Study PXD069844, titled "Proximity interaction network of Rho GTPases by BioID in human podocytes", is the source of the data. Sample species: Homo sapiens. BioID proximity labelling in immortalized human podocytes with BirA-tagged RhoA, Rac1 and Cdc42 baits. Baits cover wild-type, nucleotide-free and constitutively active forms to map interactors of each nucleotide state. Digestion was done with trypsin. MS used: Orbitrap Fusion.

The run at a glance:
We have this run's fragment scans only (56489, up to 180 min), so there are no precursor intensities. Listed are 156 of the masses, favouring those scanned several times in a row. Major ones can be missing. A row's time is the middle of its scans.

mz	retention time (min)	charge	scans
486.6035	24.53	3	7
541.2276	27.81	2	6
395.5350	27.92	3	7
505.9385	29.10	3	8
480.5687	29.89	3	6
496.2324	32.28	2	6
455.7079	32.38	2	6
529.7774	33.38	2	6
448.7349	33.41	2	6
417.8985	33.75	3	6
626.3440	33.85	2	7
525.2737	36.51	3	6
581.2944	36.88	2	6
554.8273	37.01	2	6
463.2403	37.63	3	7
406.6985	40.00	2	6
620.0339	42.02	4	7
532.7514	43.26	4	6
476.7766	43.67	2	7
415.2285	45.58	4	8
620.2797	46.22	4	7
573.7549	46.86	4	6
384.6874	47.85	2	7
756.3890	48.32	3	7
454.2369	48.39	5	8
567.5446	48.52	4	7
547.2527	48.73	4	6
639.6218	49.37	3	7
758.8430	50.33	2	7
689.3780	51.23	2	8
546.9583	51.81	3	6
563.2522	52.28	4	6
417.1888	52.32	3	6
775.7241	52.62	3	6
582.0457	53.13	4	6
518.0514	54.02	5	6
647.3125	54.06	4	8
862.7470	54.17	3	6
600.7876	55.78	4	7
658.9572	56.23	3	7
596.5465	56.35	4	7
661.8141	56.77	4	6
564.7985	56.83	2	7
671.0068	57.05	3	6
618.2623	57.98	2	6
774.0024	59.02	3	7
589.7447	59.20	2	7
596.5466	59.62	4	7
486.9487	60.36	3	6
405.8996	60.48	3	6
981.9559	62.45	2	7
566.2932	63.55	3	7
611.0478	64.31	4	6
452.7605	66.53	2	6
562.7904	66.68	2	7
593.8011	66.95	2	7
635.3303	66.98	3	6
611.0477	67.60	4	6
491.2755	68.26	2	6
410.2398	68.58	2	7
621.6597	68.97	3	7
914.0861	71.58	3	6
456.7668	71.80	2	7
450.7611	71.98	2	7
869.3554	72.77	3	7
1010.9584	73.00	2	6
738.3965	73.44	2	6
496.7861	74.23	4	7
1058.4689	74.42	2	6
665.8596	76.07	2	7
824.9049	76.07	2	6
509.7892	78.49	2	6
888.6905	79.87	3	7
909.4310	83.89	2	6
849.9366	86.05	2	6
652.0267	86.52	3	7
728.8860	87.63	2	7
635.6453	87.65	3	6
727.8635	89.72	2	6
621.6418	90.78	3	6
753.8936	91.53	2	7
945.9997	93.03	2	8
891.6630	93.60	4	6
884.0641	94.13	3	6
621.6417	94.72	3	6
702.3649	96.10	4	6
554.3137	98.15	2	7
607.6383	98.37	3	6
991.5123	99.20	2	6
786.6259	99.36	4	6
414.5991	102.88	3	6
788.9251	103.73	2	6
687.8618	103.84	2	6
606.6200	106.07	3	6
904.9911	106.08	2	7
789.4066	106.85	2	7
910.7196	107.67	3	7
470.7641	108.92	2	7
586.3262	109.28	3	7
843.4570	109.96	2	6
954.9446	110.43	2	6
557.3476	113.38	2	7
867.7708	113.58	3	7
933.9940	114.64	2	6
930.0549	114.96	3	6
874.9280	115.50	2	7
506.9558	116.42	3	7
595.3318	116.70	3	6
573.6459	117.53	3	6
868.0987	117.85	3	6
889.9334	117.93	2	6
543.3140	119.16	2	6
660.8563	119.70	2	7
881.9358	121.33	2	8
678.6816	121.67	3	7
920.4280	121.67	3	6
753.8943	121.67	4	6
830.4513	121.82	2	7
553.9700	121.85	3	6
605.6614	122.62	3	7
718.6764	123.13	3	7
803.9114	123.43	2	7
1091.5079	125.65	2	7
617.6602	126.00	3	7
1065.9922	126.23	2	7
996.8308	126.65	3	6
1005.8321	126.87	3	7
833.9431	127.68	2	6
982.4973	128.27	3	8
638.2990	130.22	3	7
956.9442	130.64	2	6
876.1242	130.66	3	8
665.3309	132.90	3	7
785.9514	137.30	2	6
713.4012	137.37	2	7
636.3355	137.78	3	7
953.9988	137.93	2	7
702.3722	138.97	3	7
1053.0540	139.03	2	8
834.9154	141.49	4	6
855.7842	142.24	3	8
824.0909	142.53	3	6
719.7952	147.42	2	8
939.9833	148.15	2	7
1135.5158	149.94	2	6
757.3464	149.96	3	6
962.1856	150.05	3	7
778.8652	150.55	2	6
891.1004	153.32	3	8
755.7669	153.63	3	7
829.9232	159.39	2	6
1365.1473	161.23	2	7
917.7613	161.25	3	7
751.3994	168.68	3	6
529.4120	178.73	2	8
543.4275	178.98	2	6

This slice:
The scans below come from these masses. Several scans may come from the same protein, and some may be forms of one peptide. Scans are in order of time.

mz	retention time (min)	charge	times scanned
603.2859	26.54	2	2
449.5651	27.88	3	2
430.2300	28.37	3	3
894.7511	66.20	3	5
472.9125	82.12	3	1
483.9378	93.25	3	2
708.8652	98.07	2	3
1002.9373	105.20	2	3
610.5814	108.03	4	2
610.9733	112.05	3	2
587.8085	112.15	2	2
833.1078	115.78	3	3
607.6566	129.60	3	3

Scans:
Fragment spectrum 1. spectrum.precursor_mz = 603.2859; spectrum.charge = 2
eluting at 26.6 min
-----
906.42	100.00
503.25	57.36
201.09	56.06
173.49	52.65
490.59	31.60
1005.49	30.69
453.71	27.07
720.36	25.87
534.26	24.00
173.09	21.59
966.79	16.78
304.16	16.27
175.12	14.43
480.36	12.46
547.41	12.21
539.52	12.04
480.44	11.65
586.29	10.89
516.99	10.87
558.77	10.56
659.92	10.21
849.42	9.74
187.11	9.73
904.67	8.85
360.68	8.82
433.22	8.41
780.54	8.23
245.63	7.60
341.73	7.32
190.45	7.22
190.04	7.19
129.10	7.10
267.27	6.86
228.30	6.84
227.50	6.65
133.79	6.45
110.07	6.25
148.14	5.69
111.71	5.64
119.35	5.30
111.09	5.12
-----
Peak identities:
175.12 y1 +R
304.16 y2 +E
534.26 y4 +TE
720.36 y5 +K(cm)
360.68 y5(2+)
906.42 y7 +GE
453.71 y7(2+)
1005.49 y8 +V
503.25 y8(2+)
201.09 b2 +AE
558.77 y9-18(2+)
173.09 a2
Candidate peptides:
- AEVGEK(cm)TEER	75%
From: Lamina-associated polypeptide 2, isoforms beta/gamma (TMPO, P42167), if the peptide is right

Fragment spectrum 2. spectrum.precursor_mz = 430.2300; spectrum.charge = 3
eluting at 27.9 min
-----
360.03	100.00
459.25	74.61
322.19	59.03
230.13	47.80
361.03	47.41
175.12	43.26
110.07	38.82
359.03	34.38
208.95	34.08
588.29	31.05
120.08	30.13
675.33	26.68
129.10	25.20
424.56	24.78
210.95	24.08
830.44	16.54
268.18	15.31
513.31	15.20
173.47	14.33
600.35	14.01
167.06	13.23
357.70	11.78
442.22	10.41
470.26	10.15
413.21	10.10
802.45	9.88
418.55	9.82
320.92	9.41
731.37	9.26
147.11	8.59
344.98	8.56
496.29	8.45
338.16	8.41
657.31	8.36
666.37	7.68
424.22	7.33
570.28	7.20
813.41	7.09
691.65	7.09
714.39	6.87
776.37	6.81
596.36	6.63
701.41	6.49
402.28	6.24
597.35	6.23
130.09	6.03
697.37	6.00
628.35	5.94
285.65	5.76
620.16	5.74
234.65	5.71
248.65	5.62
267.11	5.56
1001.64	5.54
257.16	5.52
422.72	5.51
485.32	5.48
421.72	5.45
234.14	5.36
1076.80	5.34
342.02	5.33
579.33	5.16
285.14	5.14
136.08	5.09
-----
Peak identities:
175.12 y1 +R
322.19 y2 +F
459.25 y3 +H
230.13 y3(2+)
588.29 y4 +E
675.33 y5 +S
338.16 y5(2+)
776.37 y6 +T
513.31 b4
257.16 b4(2+)
701.41 b6 +TS
830.44 b7 +E
442.22 y3-17
570.28 y4-18
285.65 y4-18(2+)
657.31 y5-18
268.18 b2-17
496.29 b4-17
248.65 b4-17(2+)
596.36 b5-18
813.41 b7-17
485.32 a4
802.45 a7
424.22 precursor-18(3+)
424.56 precursor-17(3+)
285.14 internal HF
110.07 H immonium
120.08 F immonium
Candidate peptides:
- KRVETSEHFR	99%
From: Lamina-associated polypeptide 2, isoforms beta/gamma (TMPO, P42167)

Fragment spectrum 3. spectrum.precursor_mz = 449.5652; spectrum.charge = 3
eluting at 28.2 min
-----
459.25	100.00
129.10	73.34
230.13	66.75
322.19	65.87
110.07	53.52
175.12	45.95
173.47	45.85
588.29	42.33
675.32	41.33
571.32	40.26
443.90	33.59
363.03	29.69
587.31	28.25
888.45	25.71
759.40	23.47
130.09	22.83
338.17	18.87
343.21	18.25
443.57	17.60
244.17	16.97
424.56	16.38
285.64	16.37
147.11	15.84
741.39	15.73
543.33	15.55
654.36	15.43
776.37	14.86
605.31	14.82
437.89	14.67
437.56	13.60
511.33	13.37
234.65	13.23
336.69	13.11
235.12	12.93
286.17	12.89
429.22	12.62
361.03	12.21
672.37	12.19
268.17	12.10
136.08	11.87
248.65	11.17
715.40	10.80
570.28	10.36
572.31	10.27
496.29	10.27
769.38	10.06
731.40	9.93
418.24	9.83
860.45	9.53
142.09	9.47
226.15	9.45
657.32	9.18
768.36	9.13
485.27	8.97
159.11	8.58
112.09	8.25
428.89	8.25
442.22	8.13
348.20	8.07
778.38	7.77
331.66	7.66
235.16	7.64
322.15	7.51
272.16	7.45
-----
Peak identities:
175.12 y1 +R
322.19 y2 +F
459.25 y3 +H
230.13 y3(2+)
588.29 y4 +E
675.32 y5 +S
338.17 y5(2+)
776.37 y6 +T
343.21 b2 +K(cm)R
571.32 b4 +VE
286.17 b4(2+)
672.37 b5 +T
336.69 b5(2+)
759.40 b6 +S
888.45 b7 +E
442.22 y3-17
570.28 y4-18
285.64 y4-18(2+)
657.32 y5-18
654.36 b5-18
741.39 b6-18
159.11 a1
543.33 a4
731.40 a6
860.45 a7
443.57 precursor-18(3+)
443.90 precursor-17(3+)
110.07 H immonium
112.09 R-17 immonium
Candidate peptides:
- K(cm)RVETSEHFR	30%
From: Lamina-associated polypeptide 2, isoforms beta/gamma (TMPO, P42167), if the peptide is right

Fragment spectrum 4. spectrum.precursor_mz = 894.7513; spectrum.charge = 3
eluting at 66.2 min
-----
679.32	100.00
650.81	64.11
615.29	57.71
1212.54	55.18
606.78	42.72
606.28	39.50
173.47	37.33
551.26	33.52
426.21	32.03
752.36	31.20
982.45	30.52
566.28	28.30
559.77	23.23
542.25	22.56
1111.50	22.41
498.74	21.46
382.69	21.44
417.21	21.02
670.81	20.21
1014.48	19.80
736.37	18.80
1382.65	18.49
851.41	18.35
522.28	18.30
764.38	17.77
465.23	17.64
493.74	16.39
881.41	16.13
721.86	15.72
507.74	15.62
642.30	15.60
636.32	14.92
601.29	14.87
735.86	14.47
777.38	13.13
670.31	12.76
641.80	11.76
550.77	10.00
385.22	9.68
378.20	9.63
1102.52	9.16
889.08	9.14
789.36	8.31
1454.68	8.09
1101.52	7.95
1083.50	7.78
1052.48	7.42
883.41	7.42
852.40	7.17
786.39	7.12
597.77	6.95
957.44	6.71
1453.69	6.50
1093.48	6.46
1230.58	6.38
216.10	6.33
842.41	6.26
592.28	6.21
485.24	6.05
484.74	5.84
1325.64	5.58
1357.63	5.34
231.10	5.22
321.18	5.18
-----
Peak identities:
321.18 y3 +SSK
378.20 y4 +G
465.23 y5 +S
566.28 y6 +T
752.36 y7 +W
881.41 y8 +E
982.45 y9 +T
1111.50 y10 +E
1212.54 y11 +T
1325.64 y12 +I
1382.65 y13 +G
1453.69 y14 +A
385.22 b3 +RVE
522.28 b4 +H
636.32 b5 +N
764.38 b6 +Q
382.69 b6(2+)
851.41 b7 +S
426.21 b7(2+)
1014.48 b8 +Y
507.74 b8(2+)
1101.52 b9 +S
551.26 b9(2+)
615.29 b10(2+) +Q
650.81 b11(2+) +A
1357.63 b12 +G
679.32 b12(2+)
735.86 b13(2+) +I
786.39 b14(2+) +T
1093.48 y10-18
597.77 y11-18(2+)
417.21 b7-18(2+)
498.74 b8-18(2+)
1083.50 b9-18
542.25 b9-18(2+)
606.28 b10-18(2+)
641.80 b11-18(2+)
642.30 b11-17(2+)
670.31 b12-18(2+)
670.81 b12-17(2+)
777.38 b14-18(2+)
957.44 b17-17(2+)
889.08 precursor-17(3+)
216.10 internal QS
231.10 internal TE
606.78 b10-18(2+) M+1
736.37 b13(2+) M+1
1102.52 b9 M+1
Candidate peptides:
- RVEHNQSYSQAGITETEWTSGSSK	99%
From: Lamina-associated polypeptide 2, isoforms beta/gamma (TMPO, P42167)

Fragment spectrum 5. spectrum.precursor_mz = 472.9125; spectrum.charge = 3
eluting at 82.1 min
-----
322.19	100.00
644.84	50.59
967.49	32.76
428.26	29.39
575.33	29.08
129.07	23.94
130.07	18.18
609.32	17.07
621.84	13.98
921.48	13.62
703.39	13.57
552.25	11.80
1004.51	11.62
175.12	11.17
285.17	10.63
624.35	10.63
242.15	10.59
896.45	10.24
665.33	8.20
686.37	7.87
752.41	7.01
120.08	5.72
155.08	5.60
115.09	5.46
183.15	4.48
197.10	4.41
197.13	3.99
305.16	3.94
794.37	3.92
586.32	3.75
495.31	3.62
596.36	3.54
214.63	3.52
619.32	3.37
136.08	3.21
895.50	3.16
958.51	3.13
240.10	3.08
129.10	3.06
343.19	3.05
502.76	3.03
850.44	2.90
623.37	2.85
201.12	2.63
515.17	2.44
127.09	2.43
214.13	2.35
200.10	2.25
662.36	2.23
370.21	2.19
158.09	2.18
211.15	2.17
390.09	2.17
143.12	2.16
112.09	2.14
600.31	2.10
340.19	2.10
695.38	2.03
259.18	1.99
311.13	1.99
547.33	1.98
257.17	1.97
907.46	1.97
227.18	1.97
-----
Peak identities:
175.12 y1 +R
322.19 y2 +F
552.25 y4 +S(fo)D
665.33 y5 +L
794.37 y6 +E
907.46 y7 +L
1004.51 y8 +P
502.76 y8(2+)
609.32 y10(2+) +GR
644.84 y11(2+) +A
129.07 b2 +GA
200.10 b3 +A
623.37 b7
752.41 b8 +E
158.09 y1-17
305.16 y2-17
600.31 y10-18(2+)
183.15 internal PL-28
211.15 internal PL
214.13 internal GR
285.17 internal AGR
340.19 internal PLE
112.09 R-17 immonium
120.08 F immonium
Candidate peptides:
- GAAGRPLELS(fo)DFR	90%
From: Lamina-associated polypeptide 2, isoforms beta/gamma (TMPO, P42167)

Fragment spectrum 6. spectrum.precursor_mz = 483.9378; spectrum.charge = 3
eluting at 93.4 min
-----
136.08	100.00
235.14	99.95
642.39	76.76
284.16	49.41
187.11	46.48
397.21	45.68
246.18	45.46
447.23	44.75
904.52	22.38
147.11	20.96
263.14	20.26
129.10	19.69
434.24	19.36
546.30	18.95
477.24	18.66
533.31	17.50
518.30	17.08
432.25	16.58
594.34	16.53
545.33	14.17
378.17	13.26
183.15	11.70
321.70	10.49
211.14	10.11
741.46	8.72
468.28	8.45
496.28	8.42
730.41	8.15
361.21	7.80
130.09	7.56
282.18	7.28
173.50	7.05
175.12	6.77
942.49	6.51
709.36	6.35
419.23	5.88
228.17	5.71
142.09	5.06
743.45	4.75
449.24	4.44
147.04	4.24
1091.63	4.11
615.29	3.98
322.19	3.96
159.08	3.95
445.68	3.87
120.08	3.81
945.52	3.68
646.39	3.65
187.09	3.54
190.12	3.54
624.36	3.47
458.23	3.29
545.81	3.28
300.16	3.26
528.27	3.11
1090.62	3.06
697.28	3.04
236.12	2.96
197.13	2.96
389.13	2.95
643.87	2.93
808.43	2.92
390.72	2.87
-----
Peak identities:
147.11 y1 +K
246.18 y2 +V
361.21 y3 +D
432.25 y4 +A
545.33 y5 +L
642.39 y6 +P
321.70 y6(2+)
741.46 y7 +V
904.52 y8 +Y
1090.62 y9 +K(cm)
545.81 y9(2+)
594.34 y10(2+) +P
643.87 y11(2+) +V
263.14 b2 +YV
546.30 b4 +PK(cm)
709.36 b5 +Y
808.43 b6 +V
129.10 y1-18
130.09 y1-17
228.17 y2-18
624.36 y6-18
528.27 b4-18
235.14 a2
518.30 a4
183.15 internal PL-28
197.13 internal VP
211.14 internal PL
282.18 internal PLA
284.16 internal PK(cm)
300.16 internal LAD
397.21 internal PLAD
447.23 internal PK(cm)Y
449.24 internal K(cm)YV
496.28 internal PLADV
136.08 Y immonium
Candidate peptides:
- YVPK(cm)YVPLADVK	75%
From: Lamina-associated polypeptide 2, isoforms beta/gamma (TMPO, P42167), if the peptide is right

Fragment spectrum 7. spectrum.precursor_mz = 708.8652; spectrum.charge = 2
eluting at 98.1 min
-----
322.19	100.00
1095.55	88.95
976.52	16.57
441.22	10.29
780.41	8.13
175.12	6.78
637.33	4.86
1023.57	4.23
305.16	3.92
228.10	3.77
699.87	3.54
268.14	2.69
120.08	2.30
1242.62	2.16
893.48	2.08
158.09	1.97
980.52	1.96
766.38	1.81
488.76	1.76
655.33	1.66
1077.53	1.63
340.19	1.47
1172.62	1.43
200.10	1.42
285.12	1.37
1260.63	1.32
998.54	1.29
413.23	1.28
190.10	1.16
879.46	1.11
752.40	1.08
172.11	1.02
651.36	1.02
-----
Peak identities:
175.12 y1 +R
322.19 y2 +F
637.33 y5 +LSD
766.38 y6 +E
879.46 y7 +L
976.52 y8 +P
488.76 y8(2+)
228.10 b3 +(fo)-GAA
285.12 b4 +G
441.22 b5 +R
651.36 b7 +PL
780.41 b8 +E
893.48 b9 +L
980.52 b10 +S
1095.55 b11 +D
1242.62 b12 +F
158.09 y1-17
305.16 y2-17
1172.62 y10-17
1077.53 b11-18
200.10 a3
413.23 a5
752.40 a8
699.87 precursor-18(2+)
340.19 internal PLE
655.33 internal PLELSD
120.08 F immonium
Candidate peptides:
- (fo)-GAAGRPLELSDFR	80%
From: Lamina-associated polypeptide 2, isoforms beta/gamma (TMPO, P42167), if the peptide is right

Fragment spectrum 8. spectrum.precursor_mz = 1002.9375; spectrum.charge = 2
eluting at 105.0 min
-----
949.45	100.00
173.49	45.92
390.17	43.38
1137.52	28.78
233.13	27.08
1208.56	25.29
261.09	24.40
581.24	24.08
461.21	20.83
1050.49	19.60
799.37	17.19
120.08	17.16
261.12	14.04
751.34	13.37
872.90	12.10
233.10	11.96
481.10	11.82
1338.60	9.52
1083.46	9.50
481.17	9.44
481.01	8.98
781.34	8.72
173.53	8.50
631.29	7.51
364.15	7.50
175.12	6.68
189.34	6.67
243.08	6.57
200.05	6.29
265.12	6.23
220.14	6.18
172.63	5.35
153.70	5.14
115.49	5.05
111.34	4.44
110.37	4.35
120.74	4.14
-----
Peak identities:
175.12 y1 +R
581.24 y5
751.34 y7 +GI
949.45 y9 +PT
1050.49 y10 +T
1137.52 y11 +S
1208.56 y12 +A
799.37 y15(2+) +PYE
872.90 y16(2+) +F
261.09 b2 +EM
243.08 b2-18
233.10 a2
233.13 internal PY-28
261.12 internal PY
390.17 internal PYE
461.21 internal PYEA
120.08 F immonium
Candidate peptides:
- EMFPYEASTPTGISASC(cm)R	99%
From: Lamina-associated polypeptide 2, isoforms beta/gamma (TMPO, P42167)

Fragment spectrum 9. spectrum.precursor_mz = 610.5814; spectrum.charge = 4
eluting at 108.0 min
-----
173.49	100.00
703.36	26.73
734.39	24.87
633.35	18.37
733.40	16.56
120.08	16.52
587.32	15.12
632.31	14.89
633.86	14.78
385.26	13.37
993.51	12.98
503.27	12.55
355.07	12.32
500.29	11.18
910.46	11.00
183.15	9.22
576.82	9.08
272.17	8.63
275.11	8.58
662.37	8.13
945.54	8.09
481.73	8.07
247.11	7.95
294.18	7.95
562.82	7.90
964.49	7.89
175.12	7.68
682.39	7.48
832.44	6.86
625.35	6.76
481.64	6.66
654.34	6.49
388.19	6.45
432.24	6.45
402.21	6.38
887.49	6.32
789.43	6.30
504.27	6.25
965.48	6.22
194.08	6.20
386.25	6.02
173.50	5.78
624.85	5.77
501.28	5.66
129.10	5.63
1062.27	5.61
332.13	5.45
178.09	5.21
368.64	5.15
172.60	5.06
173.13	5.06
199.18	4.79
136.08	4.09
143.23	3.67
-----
Peak identities:
175.12 y1 +R
272.17 y2 +P
385.26 y3 +I
500.29 y4 +D
587.32 y5 +S
734.39 y6 +F
964.49 y8 +TE
576.82 b11(2+)
633.35 b12(2+) +L
624.85 b12-17(2+)
173.13 a2
120.08 F immonium
625.35 b12-17(2+) M+1
Candidate peptides:
- VTGNFKHASPILPITEFSDIPR	90%
From: Lamina-associated polypeptide 2, isoforms beta/gamma (TMPO, P42167)

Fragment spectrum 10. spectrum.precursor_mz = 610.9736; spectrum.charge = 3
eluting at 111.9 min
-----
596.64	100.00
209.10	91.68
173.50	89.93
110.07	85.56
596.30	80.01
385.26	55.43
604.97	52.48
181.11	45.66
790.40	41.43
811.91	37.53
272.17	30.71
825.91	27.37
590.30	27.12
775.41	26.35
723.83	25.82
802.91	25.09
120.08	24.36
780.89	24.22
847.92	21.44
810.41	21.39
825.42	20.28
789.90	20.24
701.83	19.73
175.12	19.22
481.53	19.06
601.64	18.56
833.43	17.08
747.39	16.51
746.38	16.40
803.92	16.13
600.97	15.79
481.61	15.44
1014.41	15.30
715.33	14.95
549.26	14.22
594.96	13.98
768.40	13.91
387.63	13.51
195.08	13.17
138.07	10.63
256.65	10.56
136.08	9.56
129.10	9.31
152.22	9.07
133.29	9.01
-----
Peak identities: no assignments
Candidate peptides: not identified

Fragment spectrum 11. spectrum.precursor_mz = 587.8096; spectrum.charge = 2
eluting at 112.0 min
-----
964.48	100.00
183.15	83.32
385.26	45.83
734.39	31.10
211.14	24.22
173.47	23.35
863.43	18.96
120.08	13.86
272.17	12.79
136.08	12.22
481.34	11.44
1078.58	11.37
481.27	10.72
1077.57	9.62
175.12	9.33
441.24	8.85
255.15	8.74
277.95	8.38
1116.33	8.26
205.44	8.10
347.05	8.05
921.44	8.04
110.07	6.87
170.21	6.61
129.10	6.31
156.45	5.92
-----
Against scan 9, this peptide measures about 1264.69 Da lighter. The peaks in common include scan 9's y1, y2, y3, y6 and y8.
Peak identities:
175.12 y1 +R
272.17 y2 +P
385.26 y3 +I
734.39 y6 +FSD
863.43 y7 +E
964.48 y8 +T
1077.57 y9 +I
211.14 b2 +PI
441.24 b4 +TE
255.15 y2-17
183.15 a2
120.08 F immonium
1078.58 y9 M+1
Candidate peptides:
- PITEFSDIPR	99%
From: Lamina-associated polypeptide 2, isoforms beta/gamma (TMPO, P42167)

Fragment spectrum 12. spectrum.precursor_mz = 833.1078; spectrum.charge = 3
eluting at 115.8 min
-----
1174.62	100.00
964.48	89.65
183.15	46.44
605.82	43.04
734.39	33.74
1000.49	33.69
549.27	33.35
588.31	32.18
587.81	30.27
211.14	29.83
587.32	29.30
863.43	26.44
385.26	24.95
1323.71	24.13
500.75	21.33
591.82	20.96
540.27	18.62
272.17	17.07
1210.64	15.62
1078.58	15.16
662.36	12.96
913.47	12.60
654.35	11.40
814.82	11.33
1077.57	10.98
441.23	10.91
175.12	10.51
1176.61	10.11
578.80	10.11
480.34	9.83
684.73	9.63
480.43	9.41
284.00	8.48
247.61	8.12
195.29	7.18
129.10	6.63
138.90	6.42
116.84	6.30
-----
Compared with scan 9, this peptide measures about 58.01 Da heavier. The peaks in common include scan 9's y1, y2, y3, y5, y6 and y8. Shifted by that mass, divided by the ion's charge: scan 9's b11(2+) to 605.82, b12(2+) to 662.36.
Peak identities:
175.12 y1 +R
272.17 y2 +P
385.26 y3 +I
587.32 y5 +SD
734.39 y6 +F
863.43 y7 +E
964.48 y8 +T
1077.57 y9 +I
1174.62 y10 +P
587.81 y10(2+)
1000.49 b9
500.75 b9(2+)
549.27 b10(2+) +P
1210.64 b11 +I
605.82 b11(2+)
1323.71 b12 +L
662.36 b12(2+)
540.27 b10-18(2+)
183.15 internal PI-28
211.14 internal PI
441.23 internal PITE
588.31 y10(2+) M+1
Candidate peptides:
- VTGNFK(cm)HASPILPITEFSDIPR	65%
From: Lamina-associated polypeptide 2, isoforms beta/gamma (TMPO, P42167), if the peptide is right

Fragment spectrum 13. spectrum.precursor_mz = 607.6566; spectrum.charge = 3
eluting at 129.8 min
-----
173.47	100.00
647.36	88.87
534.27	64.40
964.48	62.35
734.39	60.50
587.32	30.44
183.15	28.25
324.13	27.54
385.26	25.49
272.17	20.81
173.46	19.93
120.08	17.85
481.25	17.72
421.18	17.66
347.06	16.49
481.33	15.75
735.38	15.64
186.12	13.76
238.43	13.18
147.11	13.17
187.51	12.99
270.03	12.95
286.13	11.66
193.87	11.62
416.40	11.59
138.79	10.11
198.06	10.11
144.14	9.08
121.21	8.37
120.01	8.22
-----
Compared with scan 9, the neutral mass is about 618.35 Da lighter. The peaks in common include scan 9's y2, y3, y5, y6 and y8.
Peak identities:
272.17 y2 +PR
385.26 y3 +I
587.32 y5 +SD
734.39 y6 +F
964.48 y8 +TE
324.13 b3 +(fo)-HAS
421.18 b4 +P
534.27 b5 +I
647.36 b6 +L
120.08 F immonium
Candidate peptides:
- (fo)-HASPILPITEFSDIPR	80%
- HAS(fo)PILPITEFSDIPR	5%
From: Lamina-associated polypeptide 2, isoforms beta/gamma (TMPO, P42167)

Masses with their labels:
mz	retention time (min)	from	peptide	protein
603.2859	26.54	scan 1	AEVGEK(cm)TEER (uncertain)	TMPO, if the peptide is right
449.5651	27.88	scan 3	K(cm)RVETSEHFR (only a guess)	TMPO, if the peptide is right
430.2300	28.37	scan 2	KRVETSEHFR	TMPO
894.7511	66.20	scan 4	RVEHNQSYSQAGITETEWTSGSSK	TMPO
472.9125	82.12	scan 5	GAAGRPLELS(fo)DFR	TMPO
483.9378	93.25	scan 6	YVPK(cm)YVPLADVK (uncertain)	TMPO, if the peptide is right
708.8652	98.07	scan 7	(fo)-GAAGRPLELSDFR (uncertain)	TMPO, if the peptide is right
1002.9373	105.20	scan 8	EMFPYEASTPTGISASC(cm)R	TMPO
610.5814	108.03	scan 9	VTGNFKHASPILPITEFSDIPR	TMPO
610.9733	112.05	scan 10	unknown	-
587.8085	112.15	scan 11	PITEFSDIPR	TMPO
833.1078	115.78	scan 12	VTGNFK(cm)HASPILPITEFSDIPR (uncertain)	TMPO, if the peptide is right
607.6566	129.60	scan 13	(fo)-HASPILPITEFSDIPR (site uncertain)	TMPO

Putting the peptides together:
- Scans 2, 4, 5, 8, 9, 11 and 13: 7 peptides of Lamina-associated polypeptide 2, isoforms beta/gamma (TMPO, P42167). These scans cover residues 216-239, 260-269, 298-319, 347-364 and 369-381 of its 454 residues. Scans 1, 3, 6, 7 and 12 may belong here too.